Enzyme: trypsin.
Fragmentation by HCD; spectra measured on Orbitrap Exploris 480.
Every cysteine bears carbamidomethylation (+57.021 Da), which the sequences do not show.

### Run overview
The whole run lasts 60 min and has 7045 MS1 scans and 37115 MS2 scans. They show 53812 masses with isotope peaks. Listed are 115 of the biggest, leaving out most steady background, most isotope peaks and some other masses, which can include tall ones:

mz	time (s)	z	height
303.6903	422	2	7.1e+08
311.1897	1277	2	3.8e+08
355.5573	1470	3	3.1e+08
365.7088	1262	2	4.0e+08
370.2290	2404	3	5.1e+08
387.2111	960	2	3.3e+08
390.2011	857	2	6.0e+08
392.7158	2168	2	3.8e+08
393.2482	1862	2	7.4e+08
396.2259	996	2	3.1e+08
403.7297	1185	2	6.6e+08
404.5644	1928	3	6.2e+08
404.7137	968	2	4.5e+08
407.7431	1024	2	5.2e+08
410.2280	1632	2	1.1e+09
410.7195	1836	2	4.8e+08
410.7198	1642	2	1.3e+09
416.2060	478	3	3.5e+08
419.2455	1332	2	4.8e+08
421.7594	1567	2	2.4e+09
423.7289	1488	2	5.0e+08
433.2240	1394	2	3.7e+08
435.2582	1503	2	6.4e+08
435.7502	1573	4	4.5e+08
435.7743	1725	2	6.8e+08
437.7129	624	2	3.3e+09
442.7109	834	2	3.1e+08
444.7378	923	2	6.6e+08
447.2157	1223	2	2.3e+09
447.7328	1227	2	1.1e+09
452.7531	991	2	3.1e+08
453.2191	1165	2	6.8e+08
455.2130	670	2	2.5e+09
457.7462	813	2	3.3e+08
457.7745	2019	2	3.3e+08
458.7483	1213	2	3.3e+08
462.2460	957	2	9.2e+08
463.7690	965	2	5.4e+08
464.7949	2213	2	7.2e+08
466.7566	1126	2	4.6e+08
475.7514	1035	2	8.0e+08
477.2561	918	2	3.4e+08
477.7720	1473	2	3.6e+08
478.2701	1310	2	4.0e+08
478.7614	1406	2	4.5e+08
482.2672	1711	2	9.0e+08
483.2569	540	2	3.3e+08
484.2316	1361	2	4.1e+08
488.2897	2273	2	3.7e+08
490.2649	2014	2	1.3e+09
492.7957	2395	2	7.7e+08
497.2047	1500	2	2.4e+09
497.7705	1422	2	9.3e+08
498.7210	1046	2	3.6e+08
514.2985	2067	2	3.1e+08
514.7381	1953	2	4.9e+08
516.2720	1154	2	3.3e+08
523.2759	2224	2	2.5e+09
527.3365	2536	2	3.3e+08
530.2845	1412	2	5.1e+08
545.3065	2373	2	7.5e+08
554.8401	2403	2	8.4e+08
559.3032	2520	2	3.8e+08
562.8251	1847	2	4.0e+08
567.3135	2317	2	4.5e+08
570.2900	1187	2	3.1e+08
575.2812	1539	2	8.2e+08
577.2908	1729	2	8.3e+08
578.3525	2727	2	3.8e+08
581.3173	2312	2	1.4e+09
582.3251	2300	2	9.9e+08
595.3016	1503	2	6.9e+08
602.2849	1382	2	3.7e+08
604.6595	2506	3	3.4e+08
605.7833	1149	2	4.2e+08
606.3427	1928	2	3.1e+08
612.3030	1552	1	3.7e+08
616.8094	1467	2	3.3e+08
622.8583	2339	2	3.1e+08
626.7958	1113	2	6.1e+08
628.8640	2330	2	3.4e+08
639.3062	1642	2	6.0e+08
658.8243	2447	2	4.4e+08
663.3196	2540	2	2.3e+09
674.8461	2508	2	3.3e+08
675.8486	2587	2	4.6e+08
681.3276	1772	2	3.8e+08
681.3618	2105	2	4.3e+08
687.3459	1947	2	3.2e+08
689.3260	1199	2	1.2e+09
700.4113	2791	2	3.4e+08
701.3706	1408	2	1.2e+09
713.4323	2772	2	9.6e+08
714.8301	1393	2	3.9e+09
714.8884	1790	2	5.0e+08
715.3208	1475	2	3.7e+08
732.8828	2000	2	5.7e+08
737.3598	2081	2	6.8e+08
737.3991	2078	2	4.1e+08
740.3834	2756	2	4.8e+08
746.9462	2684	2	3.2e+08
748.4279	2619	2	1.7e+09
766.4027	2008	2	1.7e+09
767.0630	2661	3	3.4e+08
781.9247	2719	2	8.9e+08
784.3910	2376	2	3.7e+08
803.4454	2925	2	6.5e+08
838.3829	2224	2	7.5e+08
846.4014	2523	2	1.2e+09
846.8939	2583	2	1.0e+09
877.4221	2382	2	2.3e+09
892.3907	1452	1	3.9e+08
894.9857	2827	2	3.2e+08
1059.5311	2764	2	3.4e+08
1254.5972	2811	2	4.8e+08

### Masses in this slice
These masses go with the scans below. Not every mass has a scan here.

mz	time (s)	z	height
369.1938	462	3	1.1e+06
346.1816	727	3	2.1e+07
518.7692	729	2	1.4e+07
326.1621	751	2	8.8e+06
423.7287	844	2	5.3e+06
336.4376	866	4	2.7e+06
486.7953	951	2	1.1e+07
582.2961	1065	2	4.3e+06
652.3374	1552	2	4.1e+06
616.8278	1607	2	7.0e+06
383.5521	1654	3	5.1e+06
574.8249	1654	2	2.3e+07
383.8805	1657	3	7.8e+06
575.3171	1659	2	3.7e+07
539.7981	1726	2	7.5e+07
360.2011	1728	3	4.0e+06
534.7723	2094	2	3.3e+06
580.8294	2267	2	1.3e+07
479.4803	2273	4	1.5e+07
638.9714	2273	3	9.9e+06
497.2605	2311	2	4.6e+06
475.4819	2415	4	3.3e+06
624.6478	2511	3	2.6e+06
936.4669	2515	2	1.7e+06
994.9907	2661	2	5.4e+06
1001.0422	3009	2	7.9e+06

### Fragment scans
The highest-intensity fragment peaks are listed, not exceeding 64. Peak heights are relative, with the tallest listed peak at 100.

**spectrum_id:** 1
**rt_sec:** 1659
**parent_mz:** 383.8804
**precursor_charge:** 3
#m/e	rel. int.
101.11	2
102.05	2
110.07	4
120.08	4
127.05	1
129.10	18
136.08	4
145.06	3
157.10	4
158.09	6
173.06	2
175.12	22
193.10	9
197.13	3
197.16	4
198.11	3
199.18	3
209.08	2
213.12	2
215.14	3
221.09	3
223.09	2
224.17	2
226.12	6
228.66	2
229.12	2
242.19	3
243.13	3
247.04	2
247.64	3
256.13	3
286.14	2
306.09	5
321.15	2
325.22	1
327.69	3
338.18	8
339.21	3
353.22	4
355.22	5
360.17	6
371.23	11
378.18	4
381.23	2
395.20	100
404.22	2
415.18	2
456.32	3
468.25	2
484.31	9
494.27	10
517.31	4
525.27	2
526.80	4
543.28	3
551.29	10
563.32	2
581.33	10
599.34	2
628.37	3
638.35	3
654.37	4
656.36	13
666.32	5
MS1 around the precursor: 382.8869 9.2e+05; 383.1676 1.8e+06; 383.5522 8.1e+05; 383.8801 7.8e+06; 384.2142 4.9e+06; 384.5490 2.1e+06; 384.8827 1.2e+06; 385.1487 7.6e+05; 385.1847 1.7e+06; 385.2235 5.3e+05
Marked peaks: {"y1": 175.12, "y2": 338.18, "y3": 395.20, "y3^2": 198.11, "y4": 494.27, "y4^2": 247.64, "y5": 551.29, "y6": 666.32, "b2": 242.19, "b3": 371.23, "b4": 484.31, "b5": 599.34, "b6": 656.36, "y1-17": 158.09, "y2-17": 321.15, "y3-17": 378.18, "b2-18": 224.17, "b3-18": 353.22, "b5-18": 581.33, "b6-18": 638.35, "a1": 101.11, "a4": 456.32, "a6": 628.37, "int(GV-28)": 129.10, "int(N(deam)G-28)": 145.06, "int(GV)": 157.10, "int(N(deam)G)": 173.06, "int(GY-28)": 193.10, "int(LE-28)": 215.14, "int(GY)": 221.09, "int(IN(deam))": 229.12, "int(LE)": 243.13, "int(IN(deam)G)": 286.14, "int(EIN(deam)G)": 415.18, "Imm-E": 102.05, "Imm-Y": 136.08}
Assignment: KLEIN(deam)GVGYR (99%)

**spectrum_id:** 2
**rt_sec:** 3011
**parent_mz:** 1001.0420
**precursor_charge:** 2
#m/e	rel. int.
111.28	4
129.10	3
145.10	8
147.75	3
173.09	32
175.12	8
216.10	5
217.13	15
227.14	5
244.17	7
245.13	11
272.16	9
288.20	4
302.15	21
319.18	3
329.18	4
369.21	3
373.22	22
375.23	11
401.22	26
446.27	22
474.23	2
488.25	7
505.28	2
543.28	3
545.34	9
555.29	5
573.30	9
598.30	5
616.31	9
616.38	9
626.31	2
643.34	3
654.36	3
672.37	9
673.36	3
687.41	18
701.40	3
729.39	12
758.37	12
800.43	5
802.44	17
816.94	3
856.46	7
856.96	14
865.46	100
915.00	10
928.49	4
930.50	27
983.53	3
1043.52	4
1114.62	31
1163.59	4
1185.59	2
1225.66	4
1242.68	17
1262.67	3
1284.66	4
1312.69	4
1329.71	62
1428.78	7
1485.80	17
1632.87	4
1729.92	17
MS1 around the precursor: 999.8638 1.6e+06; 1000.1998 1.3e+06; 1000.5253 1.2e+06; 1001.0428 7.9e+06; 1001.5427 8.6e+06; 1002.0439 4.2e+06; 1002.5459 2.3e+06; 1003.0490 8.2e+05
Marked peaks: {"y1": 175.12, "y2": 288.20, "y3": 375.23, "y4": 446.27, "y5": 545.34, "y6": 616.38, "y7": 687.41, "y8": 802.44, "y9": 930.50, "y11": 1114.62, "y12": 1242.68, "y13": 1329.71, "y14": 1428.78, "y15": 1485.80, "y16": 1632.87, "y16^2": 816.94, "y17": 1729.92, "y17^2": 865.46, "y18^2": 915.00, "b2": 173.09, "b3": 272.16, "b4": 369.21, "b6": 573.30, "b7": 672.37, "y12-17": 1225.66, "y13-17": 1312.69, "y17-18^2": 856.46, "y17-17^2": 856.96, "b6-18": 555.29, "b7-18": 654.36, "b10-17": 983.53, "a2": 145.10, "a3": 244.17, "int(SQ)": 216.10, "int(PF-28)": 217.13, "int(PF)": 245.13, "int(PFG)": 302.15, "int(SQL)": 329.18, "int(VPFG)": 401.22, "int(PFGVS)": 488.25, "int(PFGVSQ)": 616.31}
Assignment: TAVPFGVSQLAQDAAVASLR (99%)

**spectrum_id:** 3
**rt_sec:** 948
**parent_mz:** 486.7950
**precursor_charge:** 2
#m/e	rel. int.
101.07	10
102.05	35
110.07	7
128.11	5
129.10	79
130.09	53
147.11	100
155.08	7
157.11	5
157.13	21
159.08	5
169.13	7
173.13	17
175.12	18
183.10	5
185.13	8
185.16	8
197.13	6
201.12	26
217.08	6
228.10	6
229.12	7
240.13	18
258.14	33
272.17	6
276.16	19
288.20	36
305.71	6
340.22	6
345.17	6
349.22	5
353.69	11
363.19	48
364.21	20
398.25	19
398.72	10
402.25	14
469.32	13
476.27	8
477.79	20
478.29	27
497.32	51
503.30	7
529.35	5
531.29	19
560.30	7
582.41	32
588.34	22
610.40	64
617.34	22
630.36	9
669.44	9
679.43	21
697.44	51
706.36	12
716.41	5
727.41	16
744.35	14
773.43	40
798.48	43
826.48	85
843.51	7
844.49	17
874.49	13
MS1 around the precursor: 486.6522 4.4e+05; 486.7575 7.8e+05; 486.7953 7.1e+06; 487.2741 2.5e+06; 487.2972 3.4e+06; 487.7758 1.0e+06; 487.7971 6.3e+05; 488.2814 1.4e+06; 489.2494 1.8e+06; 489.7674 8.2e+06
Marked peaks: {"y1": 147.11, "y3": 363.19, "y4": 476.27, "b4": 398.25, "b5": 497.32, "b6": 610.40, "b6^2": 305.71, "b8": 826.48, "y1-18": 129.10, "y1-17": 130.09, "y3-18": 345.17, "a5": 469.32, "a6": 582.41, "a8": 798.48, "parent-18^2": 477.79, "parent-17^2": 478.29}
Assignment: RLGAVLTDK (95%)

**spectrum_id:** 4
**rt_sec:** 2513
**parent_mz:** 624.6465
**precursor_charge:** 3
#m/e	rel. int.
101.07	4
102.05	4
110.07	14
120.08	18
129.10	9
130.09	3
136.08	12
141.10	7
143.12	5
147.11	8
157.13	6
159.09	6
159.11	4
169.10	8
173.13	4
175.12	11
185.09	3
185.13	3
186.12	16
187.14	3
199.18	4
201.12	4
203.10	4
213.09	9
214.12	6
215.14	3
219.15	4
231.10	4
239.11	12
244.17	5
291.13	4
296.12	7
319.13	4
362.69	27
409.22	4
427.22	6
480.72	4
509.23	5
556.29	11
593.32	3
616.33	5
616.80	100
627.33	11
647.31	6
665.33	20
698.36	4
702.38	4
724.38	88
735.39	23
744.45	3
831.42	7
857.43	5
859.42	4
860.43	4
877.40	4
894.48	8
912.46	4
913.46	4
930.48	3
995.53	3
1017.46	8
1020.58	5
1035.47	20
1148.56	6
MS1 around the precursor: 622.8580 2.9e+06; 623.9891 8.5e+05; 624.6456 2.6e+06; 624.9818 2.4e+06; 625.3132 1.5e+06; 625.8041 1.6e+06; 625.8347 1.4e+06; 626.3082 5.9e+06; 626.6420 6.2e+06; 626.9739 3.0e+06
Marked peaks: {"y1": 175.12, "y3": 409.22, "y4": 556.29, "y5": 627.33, "y6": 724.38, "y6^2": 362.69, "y8": 894.48, "y9": 995.53, "b2": 239.11, "b6": 665.33, "b8": 877.40, "b10": 1035.47, "b11": 1148.56, "y16-17^2": 859.42, "b6-18": 647.31, "b9-18^2": 480.72, "b10-18": 1017.46, "b10-18^2": 509.23, "int(PA-28)": 141.10, "int(PA)": 169.10, "int(DP-28)": 185.09, "int(LT-28)": 187.14, "int(DP)": 213.09, "int(LT)": 215.14, "int(PLTD)": 427.22, "Imm-H": 110.07, "Imm-F": 120.08, "Imm-Y": 136.08}
Assignment: HTPLTDPDTGLPAFYAR (99%)

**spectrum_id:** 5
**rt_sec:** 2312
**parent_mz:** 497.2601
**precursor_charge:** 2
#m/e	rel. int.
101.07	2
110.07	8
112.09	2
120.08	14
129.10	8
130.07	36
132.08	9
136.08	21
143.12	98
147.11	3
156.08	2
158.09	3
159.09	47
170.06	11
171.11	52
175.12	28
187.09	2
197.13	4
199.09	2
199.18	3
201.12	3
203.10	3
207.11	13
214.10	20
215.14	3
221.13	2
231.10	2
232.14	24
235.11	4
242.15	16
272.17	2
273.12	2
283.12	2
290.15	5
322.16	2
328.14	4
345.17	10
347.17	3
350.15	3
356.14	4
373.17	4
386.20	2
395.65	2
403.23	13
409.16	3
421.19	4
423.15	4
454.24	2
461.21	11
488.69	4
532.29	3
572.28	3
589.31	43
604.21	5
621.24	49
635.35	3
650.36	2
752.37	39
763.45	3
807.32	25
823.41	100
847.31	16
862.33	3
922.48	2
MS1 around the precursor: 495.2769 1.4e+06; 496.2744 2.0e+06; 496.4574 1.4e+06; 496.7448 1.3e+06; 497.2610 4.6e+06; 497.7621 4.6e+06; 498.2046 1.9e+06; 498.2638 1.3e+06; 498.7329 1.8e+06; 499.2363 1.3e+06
Marked peaks: {"y1": 175.12, "y2": 290.15, "y3": 403.23, "y4": 589.31, "y5": 752.37, "y6": 823.41, "y7": 922.48, "b2": 171.11, "b3": 242.15, "y1-17": 158.09, "y2-17": 273.12, "y3-17": 386.20, "y4-17": 572.28, "a2": 143.12, "int(AY-28)": 207.11, "int(AY)": 235.11, "int(YW-28)": 322.16, "int(YW)": 350.15, "int(AYW)": 421.19, "Imm-R-17": 112.09, "Imm-Y": 136.08, "Imm-W": 159.09}
Assignment: AVAYWLDR (99%)

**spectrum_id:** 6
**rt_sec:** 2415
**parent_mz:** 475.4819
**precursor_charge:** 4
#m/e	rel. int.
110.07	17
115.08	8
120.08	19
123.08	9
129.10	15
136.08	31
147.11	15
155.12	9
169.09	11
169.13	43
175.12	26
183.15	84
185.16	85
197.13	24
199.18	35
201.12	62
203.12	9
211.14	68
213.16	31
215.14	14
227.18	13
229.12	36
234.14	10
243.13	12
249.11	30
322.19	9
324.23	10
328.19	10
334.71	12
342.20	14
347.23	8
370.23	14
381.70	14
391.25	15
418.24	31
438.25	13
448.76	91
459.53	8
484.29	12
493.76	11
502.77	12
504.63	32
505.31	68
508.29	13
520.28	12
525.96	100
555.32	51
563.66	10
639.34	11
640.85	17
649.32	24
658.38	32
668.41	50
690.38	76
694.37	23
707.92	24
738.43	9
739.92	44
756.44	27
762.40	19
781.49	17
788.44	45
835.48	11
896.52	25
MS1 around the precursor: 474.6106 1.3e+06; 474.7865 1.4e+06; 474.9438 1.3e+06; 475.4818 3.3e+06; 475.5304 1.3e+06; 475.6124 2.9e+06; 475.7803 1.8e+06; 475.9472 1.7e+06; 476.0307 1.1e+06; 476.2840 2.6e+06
Marked peaks: {"y1": 175.12, "y4": 520.28, "y5": 649.32, "y6": 762.40, "y6^2": 381.70, "y7^2": 438.25, "y8^2": 502.77, "y8-18^2": 493.76, "a2": 203.12, "Imm-H": 110.07, "Imm-Y": 136.08}
Assignment: VMGDYTDIEIIEAHHR (90%)

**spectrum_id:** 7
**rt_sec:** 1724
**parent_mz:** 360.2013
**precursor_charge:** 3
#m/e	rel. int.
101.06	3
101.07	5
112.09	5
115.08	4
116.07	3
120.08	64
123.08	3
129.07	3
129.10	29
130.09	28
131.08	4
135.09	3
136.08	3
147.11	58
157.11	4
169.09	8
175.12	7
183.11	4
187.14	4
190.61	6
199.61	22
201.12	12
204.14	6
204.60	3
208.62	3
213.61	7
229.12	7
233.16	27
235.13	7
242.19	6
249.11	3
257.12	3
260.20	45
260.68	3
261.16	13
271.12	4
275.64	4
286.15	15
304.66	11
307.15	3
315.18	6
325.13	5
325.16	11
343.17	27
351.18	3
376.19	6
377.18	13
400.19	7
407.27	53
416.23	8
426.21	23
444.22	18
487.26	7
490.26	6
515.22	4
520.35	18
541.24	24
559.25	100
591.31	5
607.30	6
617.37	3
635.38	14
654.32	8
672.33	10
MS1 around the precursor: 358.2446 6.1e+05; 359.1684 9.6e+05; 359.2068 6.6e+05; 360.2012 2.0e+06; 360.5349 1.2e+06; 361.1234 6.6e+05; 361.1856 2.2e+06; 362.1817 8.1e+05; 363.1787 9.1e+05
Marked peaks: {"y1": 147.11, "y2": 260.20, "y3": 407.27, "y3^2": 204.14, "y4": 520.35, "y4^2": 260.68, "y5": 635.38, "b2": 286.15, "b3": 343.17, "b4": 444.22, "b5": 559.25, "b6": 672.33, "y1-18": 129.10, "y1-17": 130.09, "y2-18": 242.19, "y5-18": 617.37, "b3-18": 325.16, "b4-18": 426.21, "b4-18^2": 213.61, "b5-18": 541.24, "b5-18^2": 271.12, "b6-18": 654.32, "a3": 315.18, "a4": 416.23, "int(DL-28)": 201.12, "int(DL)": 229.12, "int(LF-28)": 233.16, "int(LF)": 261.16, "int(DLF)": 376.19, "Imm-R-17": 112.09, "Imm-F": 120.08}
Assignment: REGTDLFLK (99%)

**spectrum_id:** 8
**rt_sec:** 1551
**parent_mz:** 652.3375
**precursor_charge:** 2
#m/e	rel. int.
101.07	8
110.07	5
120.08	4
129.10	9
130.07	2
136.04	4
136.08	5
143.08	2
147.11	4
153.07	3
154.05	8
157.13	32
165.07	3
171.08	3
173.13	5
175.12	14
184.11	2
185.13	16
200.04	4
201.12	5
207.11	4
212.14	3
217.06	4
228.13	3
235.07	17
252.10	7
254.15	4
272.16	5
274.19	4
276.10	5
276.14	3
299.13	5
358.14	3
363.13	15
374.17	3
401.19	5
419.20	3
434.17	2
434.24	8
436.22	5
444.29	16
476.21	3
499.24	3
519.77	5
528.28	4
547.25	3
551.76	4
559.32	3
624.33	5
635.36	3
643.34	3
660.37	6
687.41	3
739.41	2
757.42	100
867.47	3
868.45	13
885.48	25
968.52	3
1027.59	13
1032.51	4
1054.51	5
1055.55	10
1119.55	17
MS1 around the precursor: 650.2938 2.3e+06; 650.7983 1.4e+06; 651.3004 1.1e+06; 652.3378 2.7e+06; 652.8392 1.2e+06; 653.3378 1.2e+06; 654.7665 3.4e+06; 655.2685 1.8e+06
Marked peaks: {"y1": 175.12, "y2": 274.19, "y4": 444.29, "y5": 559.32, "y6": 660.37, "y7": 757.42, "y8": 885.48, "y9": 1032.51, "y10": 1119.55, "b2": 185.13, "b3": 272.16, "b4": 419.20, "b5": 547.25, "y7-18": 739.41, "y8-18": 867.47, "y8-17": 868.45, "y8-18^2": 434.24, "y9-64": 968.52, "y10-64": 1055.55, "y10-17^2": 551.76, "b3-18": 254.15, "b4-18": 401.19, "a2": 157.13, "int(IS-28)": 173.13, "int(IS)": 201.12, "int(SM(ox)-18)": 217.06, "int(SM(ox))": 235.07, "int(M(ox)Q)": 276.10, "int(SM(ox)Q)": 363.13, "Imm-Q": 101.07}
Assignment: AISM(ox)QPTDGLVR (99%)

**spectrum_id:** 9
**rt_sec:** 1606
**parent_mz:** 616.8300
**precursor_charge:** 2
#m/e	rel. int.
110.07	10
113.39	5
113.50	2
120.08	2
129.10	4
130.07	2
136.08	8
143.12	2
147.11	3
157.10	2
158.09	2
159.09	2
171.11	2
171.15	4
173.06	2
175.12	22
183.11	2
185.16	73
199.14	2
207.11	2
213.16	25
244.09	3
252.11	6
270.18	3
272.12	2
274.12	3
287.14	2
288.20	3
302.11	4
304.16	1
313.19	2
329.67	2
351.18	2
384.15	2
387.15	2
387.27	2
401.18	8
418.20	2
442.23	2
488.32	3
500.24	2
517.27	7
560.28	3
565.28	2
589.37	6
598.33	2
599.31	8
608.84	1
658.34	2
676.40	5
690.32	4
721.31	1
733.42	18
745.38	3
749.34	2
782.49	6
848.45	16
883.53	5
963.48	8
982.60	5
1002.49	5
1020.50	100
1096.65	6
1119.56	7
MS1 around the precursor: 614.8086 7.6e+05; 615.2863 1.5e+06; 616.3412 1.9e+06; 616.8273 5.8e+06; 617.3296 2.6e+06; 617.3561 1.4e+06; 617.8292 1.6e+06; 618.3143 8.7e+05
Marked peaks: {"y1": 175.12, "y2": 288.20, "y3": 387.27, "y4": 488.32, "y5": 589.37, "y6": 676.40, "y7": 733.42, "y8": 848.45, "y9": 963.48, "y10": 1020.50, "y11": 1119.56, "y11^2": 560.28, "b2": 213.16, "b3": 270.18, "b5": 500.24, "y1-17": 158.09, "y10-18": 1002.49, "a2": 185.16, "int(VG-28)": 129.10, "int(VG)": 157.10, "int(GD)": 173.06, "int(VGD)": 272.12, "int(VGDD)": 387.15}
Assignment: LVGDDGSTTVLR (99%)

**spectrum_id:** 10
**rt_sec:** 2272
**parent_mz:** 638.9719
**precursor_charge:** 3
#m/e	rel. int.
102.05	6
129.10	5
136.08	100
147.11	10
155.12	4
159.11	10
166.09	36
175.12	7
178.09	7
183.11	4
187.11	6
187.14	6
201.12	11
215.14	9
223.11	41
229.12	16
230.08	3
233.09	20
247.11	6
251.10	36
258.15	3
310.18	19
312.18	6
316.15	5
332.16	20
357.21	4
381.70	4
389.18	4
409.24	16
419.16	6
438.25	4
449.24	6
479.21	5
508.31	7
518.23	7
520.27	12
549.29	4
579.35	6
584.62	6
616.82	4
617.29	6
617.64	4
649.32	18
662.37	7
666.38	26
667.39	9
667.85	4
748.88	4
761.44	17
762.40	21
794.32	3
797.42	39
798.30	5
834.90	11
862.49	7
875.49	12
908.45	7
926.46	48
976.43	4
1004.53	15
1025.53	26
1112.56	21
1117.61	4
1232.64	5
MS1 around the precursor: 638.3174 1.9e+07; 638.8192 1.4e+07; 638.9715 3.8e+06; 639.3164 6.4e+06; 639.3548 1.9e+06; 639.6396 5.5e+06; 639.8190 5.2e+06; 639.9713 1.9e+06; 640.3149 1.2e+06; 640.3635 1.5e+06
Relative to scan 6, this peptide measures about 16.00 Da heavier. Recurring here: scan 6's y1, y4, y5, y6, y6^2 and y7^2.
Marked peaks: {"y1": 175.12, "y2": 312.18, "y3": 449.24, "y4": 520.27, "y5": 649.32, "y6": 762.40, "y6^2": 381.70, "y7": 875.49, "y7^2": 438.25, "y8": 1004.53, "y9": 1117.61, "y10": 1232.64, "y10^2": 616.82, "y12^2": 748.88, "y14^2": 834.90, "b2": 247.11, "b4": 419.16, "b7": 798.30, "b2-64": 183.11, "b5-64": 518.23, "b9-64": 976.43, "parent-64^3": 617.64, "Imm-E": 102.05, "Imm-Y": 136.08}
Assignment: VM(ox)GDYTDIEIIEAHHR (99%)

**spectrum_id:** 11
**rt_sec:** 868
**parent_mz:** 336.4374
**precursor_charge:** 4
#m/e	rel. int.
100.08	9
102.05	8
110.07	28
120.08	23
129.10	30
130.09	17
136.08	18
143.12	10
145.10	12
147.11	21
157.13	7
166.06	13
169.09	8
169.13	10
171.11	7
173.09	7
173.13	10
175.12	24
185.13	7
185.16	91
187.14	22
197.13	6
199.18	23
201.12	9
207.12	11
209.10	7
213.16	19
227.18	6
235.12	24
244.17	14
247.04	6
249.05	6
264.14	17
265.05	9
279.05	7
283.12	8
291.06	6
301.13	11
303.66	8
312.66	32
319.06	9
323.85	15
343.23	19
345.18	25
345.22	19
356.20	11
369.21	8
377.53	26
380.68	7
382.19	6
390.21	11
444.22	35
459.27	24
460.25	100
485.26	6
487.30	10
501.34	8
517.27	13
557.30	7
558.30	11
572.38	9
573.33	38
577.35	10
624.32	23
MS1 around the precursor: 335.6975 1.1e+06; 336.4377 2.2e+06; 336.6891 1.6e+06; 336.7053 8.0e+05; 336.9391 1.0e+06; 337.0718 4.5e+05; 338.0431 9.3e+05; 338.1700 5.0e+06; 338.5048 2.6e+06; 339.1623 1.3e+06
Marked peaks: {"y1": 147.11, "y3": 343.23, "y5": 577.35, "y9^2": 517.27, "y9^3": 345.18, "y10^3": 377.53, "b2": 213.16, "y1-18": 129.10, "y1-17": 130.09, "y9-64^2": 485.26, "a2": 185.16, "Imm-H": 110.07}
Assignment: LVPHATM(ox)PHPVK (90%)

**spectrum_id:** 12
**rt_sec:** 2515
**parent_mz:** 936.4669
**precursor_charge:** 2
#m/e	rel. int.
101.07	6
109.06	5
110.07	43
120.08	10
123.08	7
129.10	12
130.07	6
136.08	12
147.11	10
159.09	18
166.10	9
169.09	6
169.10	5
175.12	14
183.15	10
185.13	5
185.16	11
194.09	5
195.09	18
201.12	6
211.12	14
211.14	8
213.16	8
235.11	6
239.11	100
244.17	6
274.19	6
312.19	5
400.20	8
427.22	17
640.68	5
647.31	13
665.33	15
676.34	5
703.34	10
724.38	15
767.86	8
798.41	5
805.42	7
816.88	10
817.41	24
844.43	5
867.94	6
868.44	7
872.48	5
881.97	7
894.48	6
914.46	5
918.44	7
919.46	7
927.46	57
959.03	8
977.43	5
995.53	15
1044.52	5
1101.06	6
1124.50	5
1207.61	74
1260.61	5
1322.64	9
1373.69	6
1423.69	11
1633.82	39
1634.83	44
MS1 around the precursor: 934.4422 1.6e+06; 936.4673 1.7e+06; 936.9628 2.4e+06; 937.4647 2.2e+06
Same neutral mass as scan 4, in a different charge state and at about the same time. Shared peaks include that scan's b2, b6, y1, y6, y8 and y9.
Marked peaks: {"y1": 175.12, "y6": 724.38, "y8": 894.48, "y9": 995.53, "y11": 1207.61, "y12": 1322.64, "y13": 1423.69, "y15": 1633.82, "y15^2": 817.41, "y16^2": 867.94, "b2": 239.11, "b6": 665.33, "y13-18^2": 703.34, "b6-18": 647.31, "a2": 211.12, "parent-18^2": 927.46, "int(PA)": 169.10, "int(PL-28)": 183.15, "int(PL)": 211.14, "int(YA)": 235.11, "int(TPL)": 312.19, "int(PLTD)": 427.22, "Imm-H": 110.07, "Imm-F": 120.08, "Imm-Y": 136.08, "y16^2+i": 868.44, "y15+i": 1634.83}
Assignment: HTPLTDPDTGLPAFYAR (99%)

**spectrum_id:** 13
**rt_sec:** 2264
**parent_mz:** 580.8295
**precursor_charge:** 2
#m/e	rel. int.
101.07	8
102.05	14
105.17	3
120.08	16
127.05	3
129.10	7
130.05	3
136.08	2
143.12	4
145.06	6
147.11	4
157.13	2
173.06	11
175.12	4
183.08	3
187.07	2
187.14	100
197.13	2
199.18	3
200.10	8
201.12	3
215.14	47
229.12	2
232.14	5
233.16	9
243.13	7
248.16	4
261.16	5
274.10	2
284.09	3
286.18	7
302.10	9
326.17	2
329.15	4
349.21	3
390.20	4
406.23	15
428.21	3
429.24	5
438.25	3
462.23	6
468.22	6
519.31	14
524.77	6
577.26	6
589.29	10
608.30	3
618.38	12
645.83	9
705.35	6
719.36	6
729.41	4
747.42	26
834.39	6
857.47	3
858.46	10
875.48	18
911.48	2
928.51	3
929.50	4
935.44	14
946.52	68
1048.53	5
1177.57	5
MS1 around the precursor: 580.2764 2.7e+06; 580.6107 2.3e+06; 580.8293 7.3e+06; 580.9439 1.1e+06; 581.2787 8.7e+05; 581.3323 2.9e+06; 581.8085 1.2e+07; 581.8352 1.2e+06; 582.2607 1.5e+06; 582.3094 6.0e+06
Marked peaks: {"y1": 147.11, "y2": 248.16, "y3": 349.21, "y4": 406.23, "y5": 519.31, "y6": 618.38, "y7": 747.42, "y8": 875.48, "y8^2": 438.25, "y9": 946.52, "b2": 215.14, "b3": 286.18, "y1-18": 129.10, "y7-18": 729.41, "y8-18": 857.47, "y8-17": 858.46, "y8-18^2": 429.24, "y9-18": 928.51, "y9-17": 929.50, "b2-18": 197.13, "a2": 187.14, "int(AQ)": 200.10, "int(EV-28)": 201.12, "int(EV)": 229.12, "int(AQE)": 329.15, "int(AQEV)": 428.21, "Imm-Q": 101.07, "Imm-E": 102.05}
Assignment: TLAQEVLGTTK (99%)

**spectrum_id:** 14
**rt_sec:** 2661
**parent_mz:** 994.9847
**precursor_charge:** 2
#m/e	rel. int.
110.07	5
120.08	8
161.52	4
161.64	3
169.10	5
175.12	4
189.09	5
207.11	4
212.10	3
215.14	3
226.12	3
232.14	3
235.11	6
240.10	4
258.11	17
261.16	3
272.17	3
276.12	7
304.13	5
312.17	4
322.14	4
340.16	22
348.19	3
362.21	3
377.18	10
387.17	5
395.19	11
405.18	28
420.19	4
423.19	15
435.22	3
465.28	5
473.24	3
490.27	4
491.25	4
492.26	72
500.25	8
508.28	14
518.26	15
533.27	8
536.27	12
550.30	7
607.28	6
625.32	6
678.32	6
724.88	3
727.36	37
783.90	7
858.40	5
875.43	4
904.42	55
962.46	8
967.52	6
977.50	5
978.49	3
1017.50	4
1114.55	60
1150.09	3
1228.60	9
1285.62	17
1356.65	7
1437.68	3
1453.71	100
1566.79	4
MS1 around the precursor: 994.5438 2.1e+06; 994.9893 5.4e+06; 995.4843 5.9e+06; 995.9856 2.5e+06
Marked peaks: {"y1": 175.12, "y2": 232.14, "y4": 492.26, "y5": 607.28, "y6": 678.32, "y8": 904.42, "y9": 1017.50, "y10": 1114.55, "y11": 1228.60, "y12": 1285.62, "y13": 1356.65, "y14": 1453.71, "y14^2": 727.36, "y15": 1566.79, "y15^2": 783.90, "b2": 189.09, "b3": 276.12, "b4": 423.19, "b5": 536.27, "b9": 875.43, "y9-18^2": 500.25, "b3-18": 258.11, "b4-18": 405.18, "b5-18": 518.26, "b9-17": 858.40, "a4": 395.19, "a5": 508.28, "int(PA)": 169.10, "int(SF-28)": 207.11, "int(NP)": 212.10, "int(PAG)": 226.12, "int(SF)": 235.11, "int(FL)": 261.16, "int(SSF-18)": 304.13, "int(SSF)": 322.14, "int(PAGN)": 340.16, "int(SFL)": 348.19, "int(SSFL)": 435.22, "int(PAGNPL)": 550.30, "Imm-F": 120.08}
Assignment: TSSFLPAGNPLPEADPYGR (99%)

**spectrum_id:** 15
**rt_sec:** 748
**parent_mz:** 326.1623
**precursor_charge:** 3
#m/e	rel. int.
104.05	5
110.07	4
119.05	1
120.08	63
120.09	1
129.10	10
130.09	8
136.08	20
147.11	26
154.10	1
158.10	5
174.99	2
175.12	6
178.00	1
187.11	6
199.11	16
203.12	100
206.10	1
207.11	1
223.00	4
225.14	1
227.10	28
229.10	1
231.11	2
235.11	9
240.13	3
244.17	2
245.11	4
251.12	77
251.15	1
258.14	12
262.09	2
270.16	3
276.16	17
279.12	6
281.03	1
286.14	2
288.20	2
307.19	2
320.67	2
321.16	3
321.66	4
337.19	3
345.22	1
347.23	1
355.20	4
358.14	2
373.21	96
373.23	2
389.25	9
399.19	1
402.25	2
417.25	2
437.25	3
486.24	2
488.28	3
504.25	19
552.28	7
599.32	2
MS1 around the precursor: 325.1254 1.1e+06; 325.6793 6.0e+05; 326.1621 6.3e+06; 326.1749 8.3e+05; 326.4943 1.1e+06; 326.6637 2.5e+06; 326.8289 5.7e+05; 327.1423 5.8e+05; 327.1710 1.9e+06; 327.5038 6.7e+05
Marked peaks: none made
Assignment: unknown

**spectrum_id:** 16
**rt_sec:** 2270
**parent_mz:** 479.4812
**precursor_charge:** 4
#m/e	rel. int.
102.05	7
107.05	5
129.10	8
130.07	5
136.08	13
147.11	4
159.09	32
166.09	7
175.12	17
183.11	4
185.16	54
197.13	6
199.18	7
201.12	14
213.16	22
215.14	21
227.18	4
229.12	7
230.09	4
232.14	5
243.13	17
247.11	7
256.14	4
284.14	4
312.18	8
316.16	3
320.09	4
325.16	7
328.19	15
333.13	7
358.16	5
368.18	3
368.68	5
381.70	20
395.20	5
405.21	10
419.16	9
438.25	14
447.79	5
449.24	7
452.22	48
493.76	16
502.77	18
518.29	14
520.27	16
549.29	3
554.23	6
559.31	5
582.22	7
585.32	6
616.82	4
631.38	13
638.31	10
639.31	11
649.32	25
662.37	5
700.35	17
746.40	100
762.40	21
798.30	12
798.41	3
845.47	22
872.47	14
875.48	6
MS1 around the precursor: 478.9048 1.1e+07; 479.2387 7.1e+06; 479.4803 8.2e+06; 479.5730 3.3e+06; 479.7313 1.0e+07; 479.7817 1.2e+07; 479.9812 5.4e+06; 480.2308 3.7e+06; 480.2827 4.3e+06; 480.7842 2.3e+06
Same neutral mass as scan 10, in a different charge state and at about the same time. Recurring here: scan 10's y3, y4, y5, y6, y6^2, y7, y7^2 and y10^2.
Marked peaks: {"y1": 175.12, "y2": 312.18, "y3": 449.24, "y4": 520.27, "y5": 649.32, "y5^2": 325.16, "y6": 762.40, "y6^2": 381.70, "y7": 875.48, "y7^2": 438.25, "y8^2": 502.77, "y9^2": 559.31, "y10^2": 616.82, "b2": 247.11, "b4": 419.16, "b5": 582.22, "b7": 798.30, "y5-18^2": 316.16, "y8-18^2": 493.76, "b2-64": 183.11, "a5": 554.23, "int(M(ox)GD)": 320.09, "int(DIE)": 358.16, "Imm-E": 102.05, "Imm-Y": 136.08}
Assignment: VM(ox)GDYTDIEIIEAHHR (99%)
Further peaks fit a co-eluting peptide: KIEVDDPWGYGR, 3+, precursor 478.91. Ions: y2 232.14, y3 395.20, y4 452.22, b5 585.32, y5 638.31, b6 700.35

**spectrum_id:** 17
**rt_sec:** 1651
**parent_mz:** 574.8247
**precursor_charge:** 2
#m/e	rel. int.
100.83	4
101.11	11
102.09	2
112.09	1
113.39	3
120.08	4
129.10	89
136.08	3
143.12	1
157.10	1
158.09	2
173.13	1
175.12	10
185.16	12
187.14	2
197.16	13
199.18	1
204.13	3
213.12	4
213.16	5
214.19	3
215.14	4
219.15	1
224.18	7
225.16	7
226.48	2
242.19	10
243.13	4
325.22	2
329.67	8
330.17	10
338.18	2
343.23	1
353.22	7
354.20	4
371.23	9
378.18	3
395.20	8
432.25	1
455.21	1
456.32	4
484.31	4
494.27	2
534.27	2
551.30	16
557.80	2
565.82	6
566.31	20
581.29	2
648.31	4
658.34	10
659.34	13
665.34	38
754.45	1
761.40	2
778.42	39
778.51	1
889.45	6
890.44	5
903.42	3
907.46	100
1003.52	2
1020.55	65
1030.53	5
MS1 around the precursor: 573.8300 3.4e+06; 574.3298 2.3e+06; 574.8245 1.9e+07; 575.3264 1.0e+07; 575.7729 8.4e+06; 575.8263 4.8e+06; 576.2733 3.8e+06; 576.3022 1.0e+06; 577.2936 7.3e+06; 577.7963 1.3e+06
Compared with scan 1, the neutral mass is about 0.98 Da lighter. The peaks in common include that scan's b2, b3, b4, y1, y2, y3, y4 and y5. Moved by the same mass: scan 1's y6 to 665.34.
Marked peaks: {"y1": 175.12, "y2": 338.18, "y3": 395.20, "y4": 494.27, "y5": 551.30, "y6": 665.34, "y7": 778.42, "y8": 907.46, "y9": 1020.55, "b2": 242.19, "b3": 371.23, "b4": 484.31, "b7": 754.45, "y1-17": 158.09, "y3-17": 378.18, "y5-17": 534.27, "y6-17": 648.31, "y7-17": 761.40, "y8-18": 889.45, "y8-17": 890.44, "y9-17": 1003.52, "b2-18": 224.18, "b2-17": 225.16, "b3-18": 353.22, "b3-17": 354.20, "a1": 101.11, "a2": 214.19, "a3": 343.23, "a4": 456.32, "parent-18^2": 565.82, "parent-17^2": 566.31, "int(GV-28)": 129.10, "int(GV)": 157.10, "int(LE-28)": 215.14, "int(LE)": 243.13, "Imm-R-17": 112.09, "Imm-Y": 136.08}
Assignment: KLEINGVGYR (99%)

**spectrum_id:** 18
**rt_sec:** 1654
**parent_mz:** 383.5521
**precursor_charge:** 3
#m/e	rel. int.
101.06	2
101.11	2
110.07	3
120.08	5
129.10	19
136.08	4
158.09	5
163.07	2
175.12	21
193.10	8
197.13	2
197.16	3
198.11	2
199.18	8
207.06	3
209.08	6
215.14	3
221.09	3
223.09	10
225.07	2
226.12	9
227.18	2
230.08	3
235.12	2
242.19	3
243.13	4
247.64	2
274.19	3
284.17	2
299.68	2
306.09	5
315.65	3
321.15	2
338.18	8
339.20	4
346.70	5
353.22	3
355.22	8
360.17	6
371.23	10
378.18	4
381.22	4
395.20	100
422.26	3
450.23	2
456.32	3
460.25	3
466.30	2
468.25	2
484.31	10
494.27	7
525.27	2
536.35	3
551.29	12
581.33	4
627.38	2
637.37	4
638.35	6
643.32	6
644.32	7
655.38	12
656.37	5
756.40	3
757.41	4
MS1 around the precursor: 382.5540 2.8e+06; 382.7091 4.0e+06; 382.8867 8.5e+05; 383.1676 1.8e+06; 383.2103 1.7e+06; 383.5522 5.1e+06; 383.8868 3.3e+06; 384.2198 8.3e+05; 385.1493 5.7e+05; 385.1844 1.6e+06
Same neutral mass as scan 17, in a different charge state and at about the same time. Recurring here: scan 17's b2, b3, b4, y1, y2, y3, y4 and y5.
Marked peaks: {"y1": 175.12, "y2": 338.18, "y3": 395.20, "y3^2": 198.11, "y4": 494.27, "y4^2": 247.64, "y5": 551.29, "b2": 242.19, "b3": 371.23, "b4": 484.31, "b5^2": 299.68, "b6": 655.38, "y1-17": 158.09, "y2-17": 321.15, "y3-17": 378.18, "b3-18": 353.22, "b4-18": 466.30, "b5-17": 581.33, "b6-18": 637.37, "b6-17": 638.35, "a1": 101.11, "a4": 456.32, "a6": 627.38, "int(GY-28)": 193.10, "int(LE-28)": 215.14, "int(GY)": 221.09, "int(LE)": 243.13, "Imm-Y": 136.08}
Assignment: KLEINGVGYR (99%)

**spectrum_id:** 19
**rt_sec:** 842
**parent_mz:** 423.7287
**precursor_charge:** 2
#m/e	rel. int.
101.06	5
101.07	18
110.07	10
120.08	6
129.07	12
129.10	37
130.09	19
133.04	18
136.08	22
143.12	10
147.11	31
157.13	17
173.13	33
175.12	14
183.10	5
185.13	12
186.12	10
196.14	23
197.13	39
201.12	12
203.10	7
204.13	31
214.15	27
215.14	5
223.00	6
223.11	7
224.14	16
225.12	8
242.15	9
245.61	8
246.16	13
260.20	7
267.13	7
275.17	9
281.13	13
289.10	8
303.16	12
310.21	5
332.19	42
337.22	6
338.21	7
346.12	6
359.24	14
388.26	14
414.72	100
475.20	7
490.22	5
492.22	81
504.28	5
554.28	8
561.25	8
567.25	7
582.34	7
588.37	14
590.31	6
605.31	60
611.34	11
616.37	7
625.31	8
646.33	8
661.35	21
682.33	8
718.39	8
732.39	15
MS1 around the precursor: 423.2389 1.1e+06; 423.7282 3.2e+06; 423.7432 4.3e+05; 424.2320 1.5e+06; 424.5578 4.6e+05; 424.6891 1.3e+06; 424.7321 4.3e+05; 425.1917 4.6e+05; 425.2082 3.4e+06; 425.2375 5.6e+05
Marked peaks: {"y1": 147.11, "y2": 204.13, "y3": 275.17, "y4": 332.19, "y5": 492.22, "y6": 605.31, "y6^2": 303.16, "y7": 718.39, "b2": 242.15, "y1-18": 129.10, "y1-17": 130.09, "y2-18": 186.12, "y5-17": 475.20, "b2-18": 224.14, "b2-17": 225.12, "b3-18": 337.22, "b3-17": 338.21, "b5-18": 554.28, "b6-18": 625.31, "b7-18": 682.33, "a1": 101.07, "a2": 214.15, "parent-18^2": 414.72, "int(GA)": 129.07, "int(CGA)": 289.10, "int(CGAG)": 346.12, "Imm-C(cam)": 133.04}
Assignment: QLLCGAGK (50%) or QLICGAGK (50%)
These differ only by I and L, which have the same mass.

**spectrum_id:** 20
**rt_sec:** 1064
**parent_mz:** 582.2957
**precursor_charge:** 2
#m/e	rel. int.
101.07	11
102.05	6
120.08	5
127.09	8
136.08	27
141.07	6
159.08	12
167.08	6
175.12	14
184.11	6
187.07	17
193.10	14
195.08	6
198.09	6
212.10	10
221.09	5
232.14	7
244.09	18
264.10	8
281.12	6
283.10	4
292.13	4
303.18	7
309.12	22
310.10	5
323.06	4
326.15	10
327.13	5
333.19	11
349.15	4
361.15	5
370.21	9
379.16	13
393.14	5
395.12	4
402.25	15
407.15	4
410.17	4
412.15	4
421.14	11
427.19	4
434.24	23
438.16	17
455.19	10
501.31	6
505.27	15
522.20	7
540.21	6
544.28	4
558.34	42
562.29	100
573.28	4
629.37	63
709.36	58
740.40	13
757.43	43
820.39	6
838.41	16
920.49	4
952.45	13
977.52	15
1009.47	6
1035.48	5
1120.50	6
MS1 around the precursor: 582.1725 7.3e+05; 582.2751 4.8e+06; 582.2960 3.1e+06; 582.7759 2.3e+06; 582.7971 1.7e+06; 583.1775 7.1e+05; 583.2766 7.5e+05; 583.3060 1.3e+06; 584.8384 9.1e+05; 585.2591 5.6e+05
Marked peaks: {"y1": 175.12, "y2": 303.18, "y3": 402.25, "y4": 501.31, "y5": 558.34, "y6": 629.37, "y7": 757.43, "y8": 920.49, "y9": 977.52, "b2": 187.07, "b3": 244.09, "b4": 407.15, "y7-17": 740.40, "a2": 159.08, "a4": 379.16, "int(GYQ)": 349.15, "Imm-Q": 101.07, "Imm-E": 102.05, "Imm-Y": 136.08}
Assignment: GEGYQAGVVQR (99%)

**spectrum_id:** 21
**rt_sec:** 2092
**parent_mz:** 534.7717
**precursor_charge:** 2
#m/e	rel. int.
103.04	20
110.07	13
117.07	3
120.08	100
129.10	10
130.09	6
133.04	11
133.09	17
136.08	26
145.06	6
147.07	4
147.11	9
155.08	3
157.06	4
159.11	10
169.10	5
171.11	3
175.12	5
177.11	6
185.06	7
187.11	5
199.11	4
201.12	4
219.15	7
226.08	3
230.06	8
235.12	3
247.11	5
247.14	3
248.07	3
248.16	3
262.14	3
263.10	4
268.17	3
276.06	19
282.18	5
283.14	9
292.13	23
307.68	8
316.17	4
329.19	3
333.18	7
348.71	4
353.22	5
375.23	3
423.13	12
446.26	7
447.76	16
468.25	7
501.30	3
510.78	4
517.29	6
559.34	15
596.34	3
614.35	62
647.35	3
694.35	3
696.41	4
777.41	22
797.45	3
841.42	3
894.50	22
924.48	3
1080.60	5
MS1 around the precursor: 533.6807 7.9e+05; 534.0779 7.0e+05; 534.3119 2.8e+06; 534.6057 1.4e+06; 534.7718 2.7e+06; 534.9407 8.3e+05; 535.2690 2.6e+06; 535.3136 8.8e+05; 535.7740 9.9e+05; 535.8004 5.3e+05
Marked peaks: {"y1": 147.11, "y2": 262.14, "y3": 333.18, "y4": 446.26, "y5": 517.29, "y6": 614.35, "y6^2": 307.68, "y7": 777.41, "y8": 924.48, "b2": 145.06, "b3": 292.13, "y1-18": 129.10, "y1-17": 130.09, "y6-18": 596.34, "a2": 117.07, "int(PA)": 169.10, "int(PAL)": 282.18, "int(PALA)": 353.22, "int(PALAD)": 468.25, "Imm-F": 120.08, "Imm-Y": 136.08}
Assignment: SGFYPALADK (99%)
Further peaks fit a co-eluting peptide: CDFVSVPTHPTITK, 3+, precursor 534.60. Ions: y2 248.16, b2 276.06, b3 423.13, y5 559.34, y6 696.41, y7 797.45, y8 894.50, y10 1080.60

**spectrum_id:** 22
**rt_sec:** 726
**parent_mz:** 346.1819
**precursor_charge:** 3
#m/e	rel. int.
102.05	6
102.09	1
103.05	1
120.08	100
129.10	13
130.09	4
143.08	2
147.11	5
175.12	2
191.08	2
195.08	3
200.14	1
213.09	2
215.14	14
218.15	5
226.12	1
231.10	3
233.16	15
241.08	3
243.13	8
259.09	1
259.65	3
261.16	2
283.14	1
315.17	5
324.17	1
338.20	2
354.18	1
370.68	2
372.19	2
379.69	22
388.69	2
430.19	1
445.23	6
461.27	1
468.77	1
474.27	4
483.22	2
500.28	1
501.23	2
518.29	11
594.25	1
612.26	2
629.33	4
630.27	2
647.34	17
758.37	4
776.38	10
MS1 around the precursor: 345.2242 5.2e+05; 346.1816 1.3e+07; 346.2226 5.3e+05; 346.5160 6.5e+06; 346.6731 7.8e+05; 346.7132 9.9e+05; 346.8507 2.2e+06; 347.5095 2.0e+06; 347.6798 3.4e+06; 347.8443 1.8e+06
Marked peaks: {"y1": 147.11, "y2": 218.15, "y4": 461.27, "y5": 518.29, "y5^2": 259.65, "y6": 647.34, "y6^2": 324.17, "y7": 776.38, "y7^2": 388.69, "y8^2": 445.23, "b2": 261.16, "y1-18": 129.10, "y1-17": 130.09, "y2-18": 200.14, "y5-18": 500.28, "y6-18": 629.33, "y6-18^2": 315.17, "y7-18": 758.37, "y7-18^2": 379.69, "b3-18": 372.19, "b4-18": 501.23, "a2": 233.16, "int(LE-28)": 215.14, "int(EE-28)": 231.10, "int(EE-18)": 241.08, "int(LE)": 243.13, "int(EE)": 259.09, "int(EGDK)": 430.19, "Imm-E": 102.05, "Imm-F": 120.08}
Assignment: FLEEGDKAK (99%)

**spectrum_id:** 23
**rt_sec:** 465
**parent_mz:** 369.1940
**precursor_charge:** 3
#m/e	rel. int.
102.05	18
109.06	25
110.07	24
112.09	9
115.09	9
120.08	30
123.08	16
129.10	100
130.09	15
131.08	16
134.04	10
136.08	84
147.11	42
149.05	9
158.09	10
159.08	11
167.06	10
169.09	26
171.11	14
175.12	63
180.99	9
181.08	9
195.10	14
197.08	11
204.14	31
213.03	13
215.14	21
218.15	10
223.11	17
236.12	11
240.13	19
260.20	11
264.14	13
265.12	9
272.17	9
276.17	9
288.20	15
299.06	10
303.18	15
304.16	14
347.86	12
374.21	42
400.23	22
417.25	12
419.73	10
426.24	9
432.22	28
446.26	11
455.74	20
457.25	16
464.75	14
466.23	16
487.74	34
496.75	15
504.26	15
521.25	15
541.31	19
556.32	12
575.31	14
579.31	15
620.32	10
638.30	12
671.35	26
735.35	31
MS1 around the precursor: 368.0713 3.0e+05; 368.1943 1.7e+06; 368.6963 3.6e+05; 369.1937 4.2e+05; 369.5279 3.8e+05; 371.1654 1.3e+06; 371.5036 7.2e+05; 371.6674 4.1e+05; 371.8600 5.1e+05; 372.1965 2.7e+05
Marked peaks: {"y1": 175.12, "y2": 303.18, "y3": 374.21, "y4": 521.25, "y5": 620.32, "y6": 735.35, "y7^2": 432.22, "y8^2": 496.75, "b8^2": 466.23, "y1-17": 158.09, "y4-64": 457.25, "y5-64": 556.32, "y6-64": 671.35, "y7-64^2": 400.23, "y8-64^2": 464.75, "y8-18^2": 487.74, "a2": 215.14, "parent-64^3": 347.86, "Imm-E": 102.05, "Imm-R-17": 112.09}
Assignment: LEKDVM(ox)AQR (99%)

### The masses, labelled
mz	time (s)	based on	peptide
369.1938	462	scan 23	LEKDVM(ox)AQR
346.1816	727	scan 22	FLEEGDKAK
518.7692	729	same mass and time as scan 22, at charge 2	FLEEGDKAK
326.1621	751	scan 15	unknown
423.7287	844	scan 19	QLLCGAGK (I or L uncertain)
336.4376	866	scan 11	LVPHATM(ox)PHPVK
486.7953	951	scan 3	RLGAVLTDK
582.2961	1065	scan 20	GEGYQAGVVQR
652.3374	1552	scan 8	AISM(ox)QPTDGLVR
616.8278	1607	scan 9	LVGDDGSTTVLR
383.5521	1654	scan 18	KLEINGVGYR
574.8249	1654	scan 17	KLEINGVGYR
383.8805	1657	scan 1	KLEIN(deam)GVGYR
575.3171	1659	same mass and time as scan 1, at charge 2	KLEIN(deam)GVGYR
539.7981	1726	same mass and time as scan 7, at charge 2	REGTDLFLK
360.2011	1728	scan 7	REGTDLFLK
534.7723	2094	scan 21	SGFYPALADK
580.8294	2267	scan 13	TLAQEVLGTTK
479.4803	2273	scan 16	VM(ox)GDYTDIEIIEAHHR
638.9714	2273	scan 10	VM(ox)GDYTDIEIIEAHHR
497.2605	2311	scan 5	AVAYWLDR
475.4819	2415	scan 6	VMGDYTDIEIIEAHHR
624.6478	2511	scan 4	HTPLTDPDTGLPAFYAR
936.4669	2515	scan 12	HTPLTDPDTGLPAFYAR
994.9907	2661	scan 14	TSSFLPAGNPLPEADPYGR
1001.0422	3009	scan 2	TAVPFGVSQLAQDAAVASLR